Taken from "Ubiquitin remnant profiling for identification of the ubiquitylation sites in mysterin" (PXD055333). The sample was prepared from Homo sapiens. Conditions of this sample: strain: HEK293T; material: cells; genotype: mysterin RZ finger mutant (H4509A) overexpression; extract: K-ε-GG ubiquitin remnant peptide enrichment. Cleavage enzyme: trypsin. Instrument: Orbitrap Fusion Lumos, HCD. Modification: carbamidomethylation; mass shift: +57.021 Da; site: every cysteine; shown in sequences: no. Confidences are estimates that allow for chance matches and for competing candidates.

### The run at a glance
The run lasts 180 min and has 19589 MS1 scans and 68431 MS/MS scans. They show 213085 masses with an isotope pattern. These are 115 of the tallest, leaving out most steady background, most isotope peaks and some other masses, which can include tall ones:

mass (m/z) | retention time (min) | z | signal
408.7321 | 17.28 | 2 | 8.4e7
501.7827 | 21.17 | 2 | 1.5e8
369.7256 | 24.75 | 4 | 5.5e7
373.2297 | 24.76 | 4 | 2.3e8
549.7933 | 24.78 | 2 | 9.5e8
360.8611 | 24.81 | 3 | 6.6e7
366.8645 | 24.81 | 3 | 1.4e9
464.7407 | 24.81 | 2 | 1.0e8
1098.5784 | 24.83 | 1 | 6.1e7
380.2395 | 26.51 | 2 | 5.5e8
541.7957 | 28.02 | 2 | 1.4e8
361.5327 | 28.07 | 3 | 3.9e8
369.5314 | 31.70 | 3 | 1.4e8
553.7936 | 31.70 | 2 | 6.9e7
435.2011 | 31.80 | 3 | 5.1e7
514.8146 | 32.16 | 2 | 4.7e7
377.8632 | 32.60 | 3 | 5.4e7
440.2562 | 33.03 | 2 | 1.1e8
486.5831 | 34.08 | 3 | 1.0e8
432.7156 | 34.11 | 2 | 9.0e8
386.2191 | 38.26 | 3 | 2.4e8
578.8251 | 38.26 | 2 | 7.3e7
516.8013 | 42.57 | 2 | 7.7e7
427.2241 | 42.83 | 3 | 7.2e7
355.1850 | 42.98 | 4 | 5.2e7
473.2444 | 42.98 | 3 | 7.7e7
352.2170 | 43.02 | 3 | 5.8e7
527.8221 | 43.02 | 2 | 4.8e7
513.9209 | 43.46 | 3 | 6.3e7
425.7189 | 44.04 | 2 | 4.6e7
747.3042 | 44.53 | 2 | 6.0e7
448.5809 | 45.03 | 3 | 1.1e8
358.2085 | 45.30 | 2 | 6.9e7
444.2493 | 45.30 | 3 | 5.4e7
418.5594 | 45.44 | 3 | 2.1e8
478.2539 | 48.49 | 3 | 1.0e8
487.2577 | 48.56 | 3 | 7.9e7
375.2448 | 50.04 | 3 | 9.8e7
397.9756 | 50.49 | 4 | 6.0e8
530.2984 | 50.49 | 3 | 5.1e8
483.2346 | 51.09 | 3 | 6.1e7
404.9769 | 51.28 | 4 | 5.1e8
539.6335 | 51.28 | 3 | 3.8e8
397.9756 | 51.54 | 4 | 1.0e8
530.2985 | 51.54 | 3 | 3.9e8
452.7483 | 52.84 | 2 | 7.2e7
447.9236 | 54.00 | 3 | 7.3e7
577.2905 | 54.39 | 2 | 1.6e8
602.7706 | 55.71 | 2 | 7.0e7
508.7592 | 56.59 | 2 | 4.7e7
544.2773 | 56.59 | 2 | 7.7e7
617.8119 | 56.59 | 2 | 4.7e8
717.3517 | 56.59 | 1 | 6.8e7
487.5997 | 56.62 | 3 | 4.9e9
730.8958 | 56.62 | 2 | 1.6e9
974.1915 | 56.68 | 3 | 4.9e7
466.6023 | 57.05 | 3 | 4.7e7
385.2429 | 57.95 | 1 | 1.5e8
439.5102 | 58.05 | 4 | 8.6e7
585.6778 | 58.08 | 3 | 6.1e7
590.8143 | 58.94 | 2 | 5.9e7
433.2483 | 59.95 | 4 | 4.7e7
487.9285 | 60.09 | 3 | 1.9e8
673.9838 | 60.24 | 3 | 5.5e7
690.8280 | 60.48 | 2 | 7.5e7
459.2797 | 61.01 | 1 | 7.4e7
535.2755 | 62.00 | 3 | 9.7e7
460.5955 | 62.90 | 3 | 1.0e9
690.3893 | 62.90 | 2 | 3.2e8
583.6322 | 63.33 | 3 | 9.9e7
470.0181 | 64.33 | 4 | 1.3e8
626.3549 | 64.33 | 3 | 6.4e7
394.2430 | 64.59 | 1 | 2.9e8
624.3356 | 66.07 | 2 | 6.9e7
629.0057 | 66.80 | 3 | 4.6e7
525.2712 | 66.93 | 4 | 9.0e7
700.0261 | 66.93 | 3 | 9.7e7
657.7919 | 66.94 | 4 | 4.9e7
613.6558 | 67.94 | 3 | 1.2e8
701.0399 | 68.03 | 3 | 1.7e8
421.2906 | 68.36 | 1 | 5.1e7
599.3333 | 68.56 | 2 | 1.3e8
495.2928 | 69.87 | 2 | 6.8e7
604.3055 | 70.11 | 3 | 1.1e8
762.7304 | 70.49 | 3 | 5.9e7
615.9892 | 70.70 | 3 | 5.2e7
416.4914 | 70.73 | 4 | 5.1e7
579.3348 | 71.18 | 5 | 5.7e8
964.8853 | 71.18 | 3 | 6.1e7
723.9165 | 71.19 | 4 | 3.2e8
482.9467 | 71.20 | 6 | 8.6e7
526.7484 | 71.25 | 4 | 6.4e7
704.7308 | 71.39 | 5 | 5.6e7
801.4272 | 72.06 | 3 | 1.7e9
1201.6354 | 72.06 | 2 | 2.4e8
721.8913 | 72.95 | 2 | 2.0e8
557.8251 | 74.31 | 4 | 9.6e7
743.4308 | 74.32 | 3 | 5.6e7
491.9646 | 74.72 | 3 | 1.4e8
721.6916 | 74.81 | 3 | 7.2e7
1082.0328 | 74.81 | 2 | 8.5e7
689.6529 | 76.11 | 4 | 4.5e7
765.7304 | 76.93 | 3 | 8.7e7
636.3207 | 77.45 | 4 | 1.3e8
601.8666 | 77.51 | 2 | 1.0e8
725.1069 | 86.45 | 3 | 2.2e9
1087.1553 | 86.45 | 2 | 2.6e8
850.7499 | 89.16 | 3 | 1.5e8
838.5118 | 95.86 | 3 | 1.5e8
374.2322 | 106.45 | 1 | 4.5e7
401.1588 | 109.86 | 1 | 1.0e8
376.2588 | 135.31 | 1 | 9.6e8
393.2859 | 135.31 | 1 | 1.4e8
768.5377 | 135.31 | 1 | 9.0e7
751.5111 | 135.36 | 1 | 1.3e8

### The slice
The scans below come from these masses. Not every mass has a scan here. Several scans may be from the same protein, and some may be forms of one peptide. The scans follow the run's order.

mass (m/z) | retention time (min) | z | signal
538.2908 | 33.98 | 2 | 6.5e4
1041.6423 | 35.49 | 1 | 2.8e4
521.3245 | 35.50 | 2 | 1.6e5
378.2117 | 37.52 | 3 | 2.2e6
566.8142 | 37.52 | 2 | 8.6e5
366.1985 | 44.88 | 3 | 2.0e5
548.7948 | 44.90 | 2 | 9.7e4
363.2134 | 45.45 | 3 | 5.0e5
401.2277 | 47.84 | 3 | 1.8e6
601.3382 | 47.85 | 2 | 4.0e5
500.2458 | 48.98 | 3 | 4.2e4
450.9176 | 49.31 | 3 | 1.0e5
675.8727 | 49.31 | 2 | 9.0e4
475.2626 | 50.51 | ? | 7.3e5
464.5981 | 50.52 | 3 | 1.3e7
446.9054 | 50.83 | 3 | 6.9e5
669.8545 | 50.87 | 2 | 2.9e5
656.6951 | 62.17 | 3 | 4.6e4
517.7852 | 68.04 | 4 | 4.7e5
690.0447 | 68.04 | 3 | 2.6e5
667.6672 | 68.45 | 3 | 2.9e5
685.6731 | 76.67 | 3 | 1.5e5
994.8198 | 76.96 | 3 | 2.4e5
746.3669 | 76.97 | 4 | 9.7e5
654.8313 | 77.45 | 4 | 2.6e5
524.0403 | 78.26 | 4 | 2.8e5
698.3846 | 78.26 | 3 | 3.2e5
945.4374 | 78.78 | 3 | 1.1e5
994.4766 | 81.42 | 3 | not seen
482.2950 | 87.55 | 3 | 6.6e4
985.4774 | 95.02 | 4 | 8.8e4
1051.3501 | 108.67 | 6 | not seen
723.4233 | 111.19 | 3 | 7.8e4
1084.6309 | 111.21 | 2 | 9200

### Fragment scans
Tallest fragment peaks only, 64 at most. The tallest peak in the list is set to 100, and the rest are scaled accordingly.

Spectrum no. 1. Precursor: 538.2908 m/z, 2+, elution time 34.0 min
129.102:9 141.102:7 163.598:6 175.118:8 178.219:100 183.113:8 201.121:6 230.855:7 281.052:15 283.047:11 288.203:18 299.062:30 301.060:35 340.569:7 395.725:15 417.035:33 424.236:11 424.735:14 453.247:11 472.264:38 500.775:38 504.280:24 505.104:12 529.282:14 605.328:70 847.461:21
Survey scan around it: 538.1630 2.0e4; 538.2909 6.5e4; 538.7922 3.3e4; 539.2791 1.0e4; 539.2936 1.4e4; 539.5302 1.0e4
Annotated peaks: y1 (175.118) | y2 (288.203) | y4 (504.280) | y5 (605.328) | y6 (847.461) | y6^2 (424.236) | b3-18 (453.247) | a2 (201.121) | prec-18^2 (529.282)
Likeliest peptide: EVK[GG]TSELR 99%
Source protein: Importin-7 (IPO7, O95373)

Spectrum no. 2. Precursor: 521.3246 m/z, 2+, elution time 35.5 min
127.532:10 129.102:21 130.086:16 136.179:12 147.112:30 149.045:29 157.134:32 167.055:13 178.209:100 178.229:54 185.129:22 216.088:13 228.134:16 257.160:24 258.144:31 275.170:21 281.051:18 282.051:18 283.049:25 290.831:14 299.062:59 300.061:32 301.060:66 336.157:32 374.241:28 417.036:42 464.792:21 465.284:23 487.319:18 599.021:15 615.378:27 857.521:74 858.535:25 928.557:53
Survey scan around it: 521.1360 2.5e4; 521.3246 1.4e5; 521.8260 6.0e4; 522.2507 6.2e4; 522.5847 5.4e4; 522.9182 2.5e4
Annotated peaks: y1 (147.112) | y2 (275.170) | y3 (374.241) | y4 (487.319) | y5 (615.378) | y6 (857.521) | y7 (928.557) | y7^2 (464.792) | b2 (185.129) | y1-18 (129.102) | y1-17 (130.086) | y2-18 (257.160) | y2-17 (258.144) | a2 (157.134)
Likeliest peptide: IAK[GG]QIVQK 99%
Source protein: Ubiquitin-conjugating enzyme E2 G2 (UBE2G2, P60604)

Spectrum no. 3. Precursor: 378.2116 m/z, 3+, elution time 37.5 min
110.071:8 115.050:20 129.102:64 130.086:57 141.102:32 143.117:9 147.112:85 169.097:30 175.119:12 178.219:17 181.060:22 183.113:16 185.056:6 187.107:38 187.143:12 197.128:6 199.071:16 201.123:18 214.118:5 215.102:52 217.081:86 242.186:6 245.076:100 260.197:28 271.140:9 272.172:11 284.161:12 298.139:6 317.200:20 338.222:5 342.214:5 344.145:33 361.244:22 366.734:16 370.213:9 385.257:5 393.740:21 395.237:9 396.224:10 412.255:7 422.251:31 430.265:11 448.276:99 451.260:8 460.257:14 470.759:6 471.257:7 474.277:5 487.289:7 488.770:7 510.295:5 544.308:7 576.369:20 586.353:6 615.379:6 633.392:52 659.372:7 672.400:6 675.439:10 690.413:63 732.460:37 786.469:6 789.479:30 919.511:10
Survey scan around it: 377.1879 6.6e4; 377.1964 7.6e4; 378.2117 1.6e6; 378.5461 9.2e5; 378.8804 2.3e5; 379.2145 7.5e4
Annotated peaks: y1 (147.112) | y2 (260.197) | y3 (361.244) | y4 (448.276) | y5 (690.413) | y6 (789.479) | b2 (215.102) | b3 (344.145) | y1-18 (129.102) | y1-17 (130.086) | y2-18 (242.186) | y4-18 (430.265) | y5-18 (672.400) | a2 (187.107) | internal EVK[GG] (471.257) | internal K[GG]STI (544.308)
Likeliest peptide: VDEVK[GG]STIK 99%
Source protein: Large ribosomal subunit protein uL1 (RPL10A, P62906)

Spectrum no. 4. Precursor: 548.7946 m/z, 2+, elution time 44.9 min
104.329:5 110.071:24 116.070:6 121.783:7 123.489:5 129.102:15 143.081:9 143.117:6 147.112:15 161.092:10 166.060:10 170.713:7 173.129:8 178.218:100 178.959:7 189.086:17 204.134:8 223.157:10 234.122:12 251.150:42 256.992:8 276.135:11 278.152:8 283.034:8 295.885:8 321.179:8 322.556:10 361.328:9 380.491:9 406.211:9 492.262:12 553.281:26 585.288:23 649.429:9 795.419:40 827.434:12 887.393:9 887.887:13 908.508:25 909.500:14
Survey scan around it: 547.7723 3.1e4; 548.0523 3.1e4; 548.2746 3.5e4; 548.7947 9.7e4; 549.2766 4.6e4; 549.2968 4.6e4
Annotated peaks: y1 (147.112) | y2 (278.152) | y3 (406.211) | y4 (553.281) | y5 (795.419) | y6 (908.508) | b2 (189.086) | y1-18 (129.102) | a2 (161.092)
Likeliest peptide: STIK[GG]FQMK 99%
Source protein: Large ribosomal subunit protein uL1 (RPL10A, P62906)

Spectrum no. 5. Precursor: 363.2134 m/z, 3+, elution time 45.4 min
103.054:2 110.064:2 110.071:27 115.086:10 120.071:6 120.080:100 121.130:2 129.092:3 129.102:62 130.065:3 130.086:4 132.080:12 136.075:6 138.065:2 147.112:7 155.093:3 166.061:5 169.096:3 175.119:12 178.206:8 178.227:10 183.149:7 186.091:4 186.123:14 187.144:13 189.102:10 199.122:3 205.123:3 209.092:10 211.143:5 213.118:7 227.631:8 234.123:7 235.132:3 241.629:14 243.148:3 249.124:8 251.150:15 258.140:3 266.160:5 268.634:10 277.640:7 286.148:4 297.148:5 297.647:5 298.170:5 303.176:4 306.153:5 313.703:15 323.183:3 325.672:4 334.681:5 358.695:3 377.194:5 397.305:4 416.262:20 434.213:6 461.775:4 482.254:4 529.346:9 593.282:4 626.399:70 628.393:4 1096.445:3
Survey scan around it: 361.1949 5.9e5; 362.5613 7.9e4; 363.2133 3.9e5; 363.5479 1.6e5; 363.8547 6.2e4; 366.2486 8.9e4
Annotated peaks: y1 (175.119) | y2 (303.176) | y3 (416.262) | y4 (529.346) | y5 (626.399) | y5^2 (313.703) | y2-17 (286.148) | y8-18^2 (461.775) | a2 (249.124) | immonium F (120.080)
Likeliest peptide: FEGKPLLQR 99%
Source protein: BolA-like protein 2 (BOLA2, Q9H3K6)

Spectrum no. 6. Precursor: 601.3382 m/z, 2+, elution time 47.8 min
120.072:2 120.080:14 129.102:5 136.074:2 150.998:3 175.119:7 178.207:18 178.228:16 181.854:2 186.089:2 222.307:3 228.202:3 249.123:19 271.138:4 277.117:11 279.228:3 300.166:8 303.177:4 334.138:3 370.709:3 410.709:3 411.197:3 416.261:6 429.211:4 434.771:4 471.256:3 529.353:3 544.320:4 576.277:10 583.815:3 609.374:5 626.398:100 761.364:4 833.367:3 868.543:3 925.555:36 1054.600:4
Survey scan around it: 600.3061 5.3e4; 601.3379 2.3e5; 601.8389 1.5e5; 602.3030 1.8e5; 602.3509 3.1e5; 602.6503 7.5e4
Relative to scan 5, this peptide measures about 114.04 Da heavier. Recurring here: that scan's y1, y2, y3 and y5.
Annotated peaks: y1 (175.119) | y2 (303.177) | y3 (416.261) | y5 (626.398) | y6 (868.543) | y6^2 (434.771) | y7 (925.555) | y8 (1054.600) | b2 (277.117) | b3 (334.138) | b4 (576.277) | y5-17 (609.374) | a2 (249.123) | internal GK[GG] (300.166) | internal EGK[GG]-18 (411.197) | internal EGK[GG] (429.211) | immonium F (120.080)
Likeliest peptide: FEGK[GG]PLLQR 99%
Source protein: BolA-like protein 2 (BOLA2, Q9H3K6)

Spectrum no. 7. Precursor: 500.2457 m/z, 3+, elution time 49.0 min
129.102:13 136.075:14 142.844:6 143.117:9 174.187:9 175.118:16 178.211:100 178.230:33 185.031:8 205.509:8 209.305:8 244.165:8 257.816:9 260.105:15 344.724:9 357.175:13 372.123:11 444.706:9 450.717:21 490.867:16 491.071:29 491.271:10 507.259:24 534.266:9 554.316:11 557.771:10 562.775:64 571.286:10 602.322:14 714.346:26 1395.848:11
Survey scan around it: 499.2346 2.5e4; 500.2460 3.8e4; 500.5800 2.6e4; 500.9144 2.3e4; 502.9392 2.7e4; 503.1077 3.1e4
Annotated peaks: y1 (175.118) | y3 (554.316) | y4 (714.346) | y5^2 (450.717) | y6^2 (507.259) | y7^2 (571.286) | y7-17^2 (562.775) | internal DLQ (357.175)
Likeliest peptide: EDLQLWCHK[GG]R 99%
Source protein: Lysocardiolipin acyltransferase 1 (LCLAT1, Q6UWP7)

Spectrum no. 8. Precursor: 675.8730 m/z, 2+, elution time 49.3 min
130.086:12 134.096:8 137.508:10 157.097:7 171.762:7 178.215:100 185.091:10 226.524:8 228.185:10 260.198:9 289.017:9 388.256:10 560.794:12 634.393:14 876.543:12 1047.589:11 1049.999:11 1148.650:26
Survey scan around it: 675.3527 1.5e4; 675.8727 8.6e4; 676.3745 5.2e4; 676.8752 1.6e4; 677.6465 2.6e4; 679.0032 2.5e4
Annotated peaks: y2 (260.198) | y4 (388.256) | y6 (634.393) | y7 (876.543) | y9 (1047.589) | y10 (1148.650) | y1-17 (130.086) | b2-18 (185.091)
Likeliest peptide: TTTGNK[GG]VFGALK 99%
Source protein: Large ribosomal subunit protein uL18 (RPL5, P46777)

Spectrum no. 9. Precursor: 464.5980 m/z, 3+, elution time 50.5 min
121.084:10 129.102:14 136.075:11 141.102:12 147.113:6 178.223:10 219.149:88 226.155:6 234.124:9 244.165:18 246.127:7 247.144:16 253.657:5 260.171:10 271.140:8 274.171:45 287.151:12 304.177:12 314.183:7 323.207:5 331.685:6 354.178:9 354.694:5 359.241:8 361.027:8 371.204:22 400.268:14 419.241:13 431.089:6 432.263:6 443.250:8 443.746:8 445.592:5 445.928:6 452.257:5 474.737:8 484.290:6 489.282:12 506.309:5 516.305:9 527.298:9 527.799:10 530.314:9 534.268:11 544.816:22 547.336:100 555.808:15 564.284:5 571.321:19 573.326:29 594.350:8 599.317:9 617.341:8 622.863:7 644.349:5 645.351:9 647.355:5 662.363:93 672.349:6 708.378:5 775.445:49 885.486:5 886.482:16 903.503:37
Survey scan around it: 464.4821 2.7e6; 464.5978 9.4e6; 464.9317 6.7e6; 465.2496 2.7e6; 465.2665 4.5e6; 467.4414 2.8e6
Annotated peaks: no ion series assigned
Likeliest peptide: no confident match

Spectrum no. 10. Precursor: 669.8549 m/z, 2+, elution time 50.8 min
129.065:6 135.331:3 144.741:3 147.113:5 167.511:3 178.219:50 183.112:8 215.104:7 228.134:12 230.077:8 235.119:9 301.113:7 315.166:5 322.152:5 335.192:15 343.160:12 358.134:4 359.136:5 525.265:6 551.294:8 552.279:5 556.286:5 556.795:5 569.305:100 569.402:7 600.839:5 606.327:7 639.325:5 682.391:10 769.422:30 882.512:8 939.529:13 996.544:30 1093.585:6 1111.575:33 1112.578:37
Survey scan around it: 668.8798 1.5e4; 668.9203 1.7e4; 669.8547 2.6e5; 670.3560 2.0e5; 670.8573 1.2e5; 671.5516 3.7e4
Annotated peaks: y1 (147.113) | y3 (335.192) | y5 (569.305) | y6 (682.391) | y7 (769.422) | y8 (882.512) | y9 (939.529) | y10 (996.544) | y11 (1111.575) | y11^2 (556.286) | b2 (129.065) | b3 (228.134) | b4 (343.160) | y5-18 (551.294) | y11-18 (1093.585) | b7-18 (552.279) | a4 (315.166) | internal VD (215.104) | internal DGG (230.077) | internal PH (235.119) | internal PHS (322.152) | y11+i (1112.578)
Likeliest peptide: GAVDGGLSIPHSTK 99%
Source protein: Large ribosomal subunit protein uL18 (RPL5, P46777)

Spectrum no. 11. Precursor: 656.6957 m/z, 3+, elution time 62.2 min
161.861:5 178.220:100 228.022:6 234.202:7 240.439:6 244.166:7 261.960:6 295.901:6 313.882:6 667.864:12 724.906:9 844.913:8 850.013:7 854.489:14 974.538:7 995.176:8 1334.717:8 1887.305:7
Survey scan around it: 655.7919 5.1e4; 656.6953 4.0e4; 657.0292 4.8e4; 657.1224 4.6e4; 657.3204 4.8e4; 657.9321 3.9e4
Annotated peaks: y11 (1334.717) | y11^2 (667.864) | y14^2 (854.489)
Likeliest peptide: YPFILPHQQVDK[GG]GAIK 55%; or YPFILPHQQVDKGAIK[GG] 5%
Source protein: Malignant T-cell-amplified sequence 1 (MCTS1, Q9ULC4) (or a close relative), if the peptide is right

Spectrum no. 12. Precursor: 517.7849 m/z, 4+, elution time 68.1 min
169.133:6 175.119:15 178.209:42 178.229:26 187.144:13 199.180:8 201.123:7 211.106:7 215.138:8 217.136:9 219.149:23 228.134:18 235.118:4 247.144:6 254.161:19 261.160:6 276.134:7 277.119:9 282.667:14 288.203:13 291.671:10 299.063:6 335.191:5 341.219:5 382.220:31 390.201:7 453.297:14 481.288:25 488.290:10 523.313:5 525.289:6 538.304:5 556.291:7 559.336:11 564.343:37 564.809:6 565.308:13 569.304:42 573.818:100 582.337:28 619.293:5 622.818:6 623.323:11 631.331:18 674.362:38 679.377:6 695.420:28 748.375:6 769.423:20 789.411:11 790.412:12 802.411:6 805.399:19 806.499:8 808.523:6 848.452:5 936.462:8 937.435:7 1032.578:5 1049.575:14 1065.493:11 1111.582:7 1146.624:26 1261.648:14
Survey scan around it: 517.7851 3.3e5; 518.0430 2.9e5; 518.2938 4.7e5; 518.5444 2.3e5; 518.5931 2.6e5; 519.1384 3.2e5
Relative to scan 10, this peptide measures about 729.42 Da heavier. The peaks in common include that scan's y3, y5, y7, y11 and y11^2.
Annotated peaks: y3 (335.191) | y5 (569.304) | y6^3 (228.134) | y7 (769.423) | y11 (1111.582) | y11^2 (556.291) | b2 (247.144) | b5 (488.290) | b11^2 (565.308) | b16-17^2 (790.412) | a2 (219.149)
Likeliest peptide: VFGALK[GG]GAVDGGLSIPHSTK 90%
Source protein: Large ribosomal subunit protein uL18 (RPL5, P46777)

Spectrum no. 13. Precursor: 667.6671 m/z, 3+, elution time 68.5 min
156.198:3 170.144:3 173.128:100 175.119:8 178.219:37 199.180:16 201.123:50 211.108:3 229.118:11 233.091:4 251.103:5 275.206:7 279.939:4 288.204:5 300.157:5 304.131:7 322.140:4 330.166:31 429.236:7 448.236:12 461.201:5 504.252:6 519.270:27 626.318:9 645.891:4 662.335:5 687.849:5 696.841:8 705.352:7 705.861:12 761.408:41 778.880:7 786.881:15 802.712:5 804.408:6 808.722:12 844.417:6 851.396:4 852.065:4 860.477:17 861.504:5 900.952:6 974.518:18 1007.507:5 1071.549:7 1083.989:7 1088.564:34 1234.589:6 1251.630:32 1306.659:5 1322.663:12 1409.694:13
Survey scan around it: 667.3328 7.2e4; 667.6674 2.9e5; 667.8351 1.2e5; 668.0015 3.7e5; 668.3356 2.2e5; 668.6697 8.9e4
Annotated peaks: y1 (175.119) | y2 (288.204) | y3 (448.236) | y4 (519.270) | y5 (761.408) | y6 (860.477) | y7 (974.518) | y8 (1088.564) | y9 (1251.630) | y9^2 (626.318) | y10 (1322.663) | y11 (1409.694) | y11^2 (705.352) | y12^2 (786.881) | b2 (201.123) | b3 (330.166) | b4 (429.236) | y9-17 (1234.589) | y11-17^2 (696.841) | a2 (173.128) | internal EV-18 (211.108) | internal EV (229.118) | internal YS-18 (233.091) | internal YS (251.103) | internal YSA-18 (304.131) | internal YSA (322.140)
Likeliest peptide: SIEVYSAYNNVK[GG]ACLR 99%
Source protein: ATPase WRNIP1 (WRNIP1, Q96S55)

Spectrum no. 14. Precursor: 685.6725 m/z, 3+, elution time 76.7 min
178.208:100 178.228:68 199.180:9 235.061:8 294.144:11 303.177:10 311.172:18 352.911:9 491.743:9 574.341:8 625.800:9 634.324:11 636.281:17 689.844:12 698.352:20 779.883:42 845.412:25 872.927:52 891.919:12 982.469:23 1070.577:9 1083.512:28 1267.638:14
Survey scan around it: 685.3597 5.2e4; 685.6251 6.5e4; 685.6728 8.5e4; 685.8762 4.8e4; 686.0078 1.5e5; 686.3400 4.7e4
Annotated peaks: y2 (303.177) | y7 (845.412) | y8 (982.469) | y8^2 (491.743) | y9 (1083.512) | y12^2 (698.352) | y13^2 (779.883) | y14^2 (872.927) | b3 (311.172) | b11 (1267.638) | b11^2 (634.324) | y12-17^2 (689.844) | b3-17 (294.144) | b11-17^2 (625.800)
Likeliest peptide: NPVWYQALTHGLNEEQR 99%
Source protein: Importin-7 (IPO7, O95373)

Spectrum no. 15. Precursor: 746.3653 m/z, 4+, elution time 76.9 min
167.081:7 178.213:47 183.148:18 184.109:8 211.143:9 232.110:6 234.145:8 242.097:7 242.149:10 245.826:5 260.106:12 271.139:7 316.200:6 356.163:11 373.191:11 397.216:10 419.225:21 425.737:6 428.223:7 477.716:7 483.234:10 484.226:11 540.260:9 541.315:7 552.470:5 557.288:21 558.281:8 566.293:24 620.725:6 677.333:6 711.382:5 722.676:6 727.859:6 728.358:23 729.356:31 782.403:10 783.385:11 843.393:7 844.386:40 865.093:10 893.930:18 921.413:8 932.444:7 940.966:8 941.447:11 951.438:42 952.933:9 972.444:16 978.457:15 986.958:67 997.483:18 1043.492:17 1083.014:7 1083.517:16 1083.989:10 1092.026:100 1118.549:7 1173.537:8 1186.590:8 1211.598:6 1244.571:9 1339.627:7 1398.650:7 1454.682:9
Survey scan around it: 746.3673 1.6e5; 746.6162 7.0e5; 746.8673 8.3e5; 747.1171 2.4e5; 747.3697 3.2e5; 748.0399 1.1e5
Annotated peaks: y2 (234.145) | y4 (419.225) | y5 (566.293) | y6 (729.356) | y7 (844.386) | y8 (972.444) | y12 (1398.650) | y14^2 (843.393) | y15^2 (893.930) | y16^2 (951.438) | y17^2 (986.958) | y18^2 (1043.492) | y19^2 (1092.026) | y19^3 (728.358) | b2 (260.106) | b3 (373.191) | y8-18^2 (477.716) | y17-17^2 (978.457) | y19-18^2 (1083.014) | y19-17^2 (1083.517) | b2-18 (242.097) | b3-17 (356.163) | b4-18 (483.234) | b4-17 (484.226) | b5-18 (540.260) | b6-18 (782.403) | b6-17 (783.385) | b16-17^2 (940.966) | b19-18^2 (1118.549) | a2 (232.110) | internal PL-28 (183.148) | internal PL (211.143) | internal LQ (242.149) | internal GK[GG]P (397.216) | internal QGK[GG] (428.223)
Likeliest peptide: QMLQGK[GG]PLADTMRPDTLQDYFGQSK 99%
Source protein: ATPase WRNIP1 (WRNIP1, Q96S55)

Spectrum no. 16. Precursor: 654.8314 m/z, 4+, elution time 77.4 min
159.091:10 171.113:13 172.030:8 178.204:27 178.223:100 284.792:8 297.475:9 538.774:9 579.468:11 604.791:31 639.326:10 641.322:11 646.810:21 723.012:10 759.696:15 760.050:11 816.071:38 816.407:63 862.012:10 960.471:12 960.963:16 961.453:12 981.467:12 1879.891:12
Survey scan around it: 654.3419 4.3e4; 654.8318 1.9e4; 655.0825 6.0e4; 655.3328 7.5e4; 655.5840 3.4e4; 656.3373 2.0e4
Annotated peaks: y9^2 (639.326) | y14^2 (960.471) | y19^3 (816.071) | b2 (171.113) | immonium W (159.091) | y19^3+i (816.407)
Likeliest peptide: GIGIENIHYLNDGLWHMK[GG]TYK 40%; or GIGIENIHYLNDGLWHMKTYK[GG] 15%
Source protein: Malignant T-cell-amplified sequence 1 (MCTS1, Q9ULC4) (or a close relative), if the peptide is right

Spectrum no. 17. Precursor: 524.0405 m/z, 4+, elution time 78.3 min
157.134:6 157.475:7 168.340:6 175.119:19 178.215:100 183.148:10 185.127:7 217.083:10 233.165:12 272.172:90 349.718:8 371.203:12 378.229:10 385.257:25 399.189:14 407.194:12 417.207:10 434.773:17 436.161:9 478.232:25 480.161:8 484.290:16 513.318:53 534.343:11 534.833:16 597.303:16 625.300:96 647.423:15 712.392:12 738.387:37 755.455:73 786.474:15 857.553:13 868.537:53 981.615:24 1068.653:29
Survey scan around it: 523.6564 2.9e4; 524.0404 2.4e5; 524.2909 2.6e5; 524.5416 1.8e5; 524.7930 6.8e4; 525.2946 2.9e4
Annotated peaks: y1 (175.119) | y2 (272.172) | y3 (385.257) | y4 (513.318) | y5 (755.455) | y5^2 (378.229) | y6 (868.537) | y6^2 (434.773) | y7 (981.615) | y8 (1068.653) | y8^2 (534.833) | b3 (407.194) | b4 (478.232) | b5 (625.300) | b6 (738.387) | a5 (597.303) | internal SE (217.083) | internal K[GG]Q (371.203) | internal IK[GG]Q (484.290)
Likeliest peptide: KYDAFLASESLIK[GG]QIPR 99%
Source protein: Large ribosomal subunit protein uL1 (RPL10A, P62906)

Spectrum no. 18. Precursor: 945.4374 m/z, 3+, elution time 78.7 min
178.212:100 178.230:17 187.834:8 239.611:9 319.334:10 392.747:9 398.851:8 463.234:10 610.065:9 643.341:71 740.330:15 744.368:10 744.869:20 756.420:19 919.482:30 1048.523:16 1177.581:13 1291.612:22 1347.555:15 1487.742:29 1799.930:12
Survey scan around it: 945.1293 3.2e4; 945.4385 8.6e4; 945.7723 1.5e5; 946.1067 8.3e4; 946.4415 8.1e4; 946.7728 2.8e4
Annotated peaks: y5 (643.341) | y6 (756.420) | y7 (919.482) | y8 (1048.523) | y10 (1291.612) | y12 (1487.742) | y12^2 (744.368) | b3 (463.234) | b5 (740.330) | b10 (1347.555)
Likeliest peptide: GYK[GG]YNPMYSEPVDQEYLPEELR 90%
Source protein: ATPase WRNIP1 (WRNIP1, Q96S55)

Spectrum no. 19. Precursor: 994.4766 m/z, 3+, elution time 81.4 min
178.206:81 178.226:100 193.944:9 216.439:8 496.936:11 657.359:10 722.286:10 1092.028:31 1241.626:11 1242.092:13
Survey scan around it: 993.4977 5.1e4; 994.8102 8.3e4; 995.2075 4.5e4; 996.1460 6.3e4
Annotated peaks: y19^2 (1092.028) | y21^2 (1241.626)
Likeliest peptide: [Gln->pyro-Glu]-QM[Oxidation]LQGK[GG]PLADTMRPDTLQDYFGQSK 60%
Source protein: ATPase WRNIP1 (WRNIP1, Q96S55), if the peptide is right

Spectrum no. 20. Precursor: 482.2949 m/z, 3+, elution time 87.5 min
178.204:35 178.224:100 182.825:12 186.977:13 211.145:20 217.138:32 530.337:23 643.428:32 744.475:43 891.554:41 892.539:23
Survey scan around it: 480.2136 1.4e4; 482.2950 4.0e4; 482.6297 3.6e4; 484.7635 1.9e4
Annotated peaks: y3 (530.337) | y4 (643.428) | y5 (744.475) | y6 (891.554) | a2 (217.138) | internal LP (211.145)
Likeliest peptide: MLLPVFTLK[GG]LR 90%
Source protein: BBSome complex member BBS2 (BBS2, Q9BXC9)

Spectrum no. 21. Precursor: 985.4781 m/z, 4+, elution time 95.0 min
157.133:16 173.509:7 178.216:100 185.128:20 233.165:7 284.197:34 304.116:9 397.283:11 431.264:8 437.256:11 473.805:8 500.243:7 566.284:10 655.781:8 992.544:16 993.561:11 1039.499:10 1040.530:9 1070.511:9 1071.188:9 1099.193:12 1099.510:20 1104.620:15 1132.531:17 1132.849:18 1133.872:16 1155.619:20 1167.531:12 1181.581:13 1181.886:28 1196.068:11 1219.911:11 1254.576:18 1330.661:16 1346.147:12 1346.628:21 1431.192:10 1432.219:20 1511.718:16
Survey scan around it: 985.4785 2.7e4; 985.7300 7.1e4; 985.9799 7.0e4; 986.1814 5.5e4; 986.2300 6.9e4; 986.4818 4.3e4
Annotated peaks: y3 (437.256) | y4 (566.284) | y8 (1039.499) | y9 (1167.531) | y10 (1254.576) | y22^2 (1346.147) | y24^2 (1431.192) | y29^3 (1132.531) | b2 (185.128) | b3 (284.197) | b4 (397.283) | a2 (157.133) | internal TSD (304.116) | internal QEK[GG] (500.243)
Likeliest peptide: AIVLFTSDACGLSDVAHVESLQEK[GG]SQCALEEYVR 90%
Source protein: COUP transcription factor 2 (NR2F2, P24468)

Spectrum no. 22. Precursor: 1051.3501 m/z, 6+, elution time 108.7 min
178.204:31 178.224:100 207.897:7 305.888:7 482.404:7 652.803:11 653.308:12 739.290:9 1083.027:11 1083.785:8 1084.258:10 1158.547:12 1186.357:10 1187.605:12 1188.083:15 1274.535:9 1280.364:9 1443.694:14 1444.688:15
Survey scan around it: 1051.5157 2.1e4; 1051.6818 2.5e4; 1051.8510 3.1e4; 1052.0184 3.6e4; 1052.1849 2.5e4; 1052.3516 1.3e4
Annotated peaks: no ion series assigned
Likeliest peptide: no peptide assigned

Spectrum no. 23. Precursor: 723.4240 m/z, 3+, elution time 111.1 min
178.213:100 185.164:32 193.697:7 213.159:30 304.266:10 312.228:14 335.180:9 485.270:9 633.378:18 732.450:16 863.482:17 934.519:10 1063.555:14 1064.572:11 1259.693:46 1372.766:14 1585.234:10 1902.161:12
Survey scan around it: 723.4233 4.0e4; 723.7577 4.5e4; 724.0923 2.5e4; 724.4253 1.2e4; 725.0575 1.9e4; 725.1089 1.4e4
Annotated peaks: y5 (633.378) | y7 (863.482) | y8 (934.519) | y9 (1063.555) | y11 (1259.693) | y12 (1372.766) | b2 (213.159) | b3 (312.228) | a2 (185.164) | internal LEK[GG] (485.270)
Likeliest peptide: VIVLEK[GG]LPVEAMVTILMR 99%
Source protein: ATPase WRNIP1 (WRNIP1, Q96S55)

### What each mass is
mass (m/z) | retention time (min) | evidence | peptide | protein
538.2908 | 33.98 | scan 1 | EVK[GG]TSELR | IPO7
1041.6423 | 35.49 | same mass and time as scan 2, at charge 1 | IAK[GG]QIVQK | UBE2G2
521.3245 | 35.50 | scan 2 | IAK[GG]QIVQK | UBE2G2
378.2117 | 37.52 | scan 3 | VDEVK[GG]STIK | RPL10A
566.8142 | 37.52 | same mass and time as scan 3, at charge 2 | VDEVK[GG]STIK | RPL10A
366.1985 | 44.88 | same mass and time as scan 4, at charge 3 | STIK[GG]FQMK | RPL10A
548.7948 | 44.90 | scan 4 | STIK[GG]FQMK | RPL10A
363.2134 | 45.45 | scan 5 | FEGKPLLQR | BOLA2
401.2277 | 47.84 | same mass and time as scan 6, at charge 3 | FEGK[GG]PLLQR | BOLA2
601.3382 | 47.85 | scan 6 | FEGK[GG]PLLQR | BOLA2
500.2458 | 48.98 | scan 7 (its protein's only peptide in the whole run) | EDLQLWCHK[GG]R | LCLAT1 (rests on one peptide)
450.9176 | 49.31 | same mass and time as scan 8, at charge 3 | TTTGNK[GG]VFGALK | RPL5
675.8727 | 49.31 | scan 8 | TTTGNK[GG]VFGALK | RPL5
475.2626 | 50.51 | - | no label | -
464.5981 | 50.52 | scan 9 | no label | -
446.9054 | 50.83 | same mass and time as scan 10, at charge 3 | GAVDGGLSIPHSTK | RPL5
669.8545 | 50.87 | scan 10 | GAVDGGLSIPHSTK | RPL5
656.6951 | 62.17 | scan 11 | YPFILPHQQVDK[GG]GAIK (uncertain) | MCTS1 (or a close relative), if the peptide is right
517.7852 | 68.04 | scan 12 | VFGALK[GG]GAVDGGLSIPHSTK | RPL5
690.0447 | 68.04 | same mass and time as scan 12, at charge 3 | VFGALK[GG]GAVDGGLSIPHSTK | RPL5
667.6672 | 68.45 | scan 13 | SIEVYSAYNNVK[GG]ACLR | WRNIP1
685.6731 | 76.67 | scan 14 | NPVWYQALTHGLNEEQR | IPO7
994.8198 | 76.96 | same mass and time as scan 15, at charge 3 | QMLQGK[GG]PLADTMRPDTLQDYFGQSK | WRNIP1
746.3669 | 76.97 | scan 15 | QMLQGK[GG]PLADTMRPDTLQDYFGQSK | WRNIP1
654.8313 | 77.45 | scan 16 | GIGIENIHYLNDGLWHMK[GG]TYK (only a guess) | MCTS1 (or a close relative), if the peptide is right
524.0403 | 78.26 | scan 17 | KYDAFLASESLIK[GG]QIPR | RPL10A
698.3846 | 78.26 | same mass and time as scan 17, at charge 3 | KYDAFLASESLIK[GG]QIPR | RPL10A
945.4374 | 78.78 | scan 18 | GYK[GG]YNPMYSEPVDQEYLPEELR | WRNIP1
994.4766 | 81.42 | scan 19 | [Gln->pyro-Glu]-QM[Oxidation]LQGK[GG]PLADTMRPDTLQDYFGQSK (uncertain) | WRNIP1, if the peptide is right
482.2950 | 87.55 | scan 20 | MLLPVFTLK[GG]LR | BBS2
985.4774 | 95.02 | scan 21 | AIVLFTSDACGLSDVAHVESLQEK[GG]SQCALEEYVR | NR2F2
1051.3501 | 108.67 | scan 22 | no label | -
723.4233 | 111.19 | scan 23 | VIVLEK[GG]LPVEAMVTILMR | WRNIP1
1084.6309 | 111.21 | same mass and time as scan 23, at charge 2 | VIVLEK[GG]LPVEAMVTILMR | WRNIP1

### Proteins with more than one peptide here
- Scans 1 and 14: 2 peptides of Importin-7 (IPO7, O95373). These scans cover residues 772-779 and 973-989 of its 1038 residues.
- Scans 3, 4 and 17: 3 peptides of Large ribosomal subunit protein uL1 (RPL10A, P62906). These scans cover residues 106-122 and 148-160 of its 217 residues.
- Scans 8, 10 and 12: 3 peptides of Large ribosomal subunit protein uL18 (RPL5, P46777). These scans cover residues 153-178 of its 297 residues.
- Scans 13, 15, 18 and 23: 4 peptides of ATPase WRNIP1 (WRNIP1, Q96S55). These scans cover residues 220-244, 374-391, 590-605 and 634-655 of its 665 residues. Scan 19 may belong here too.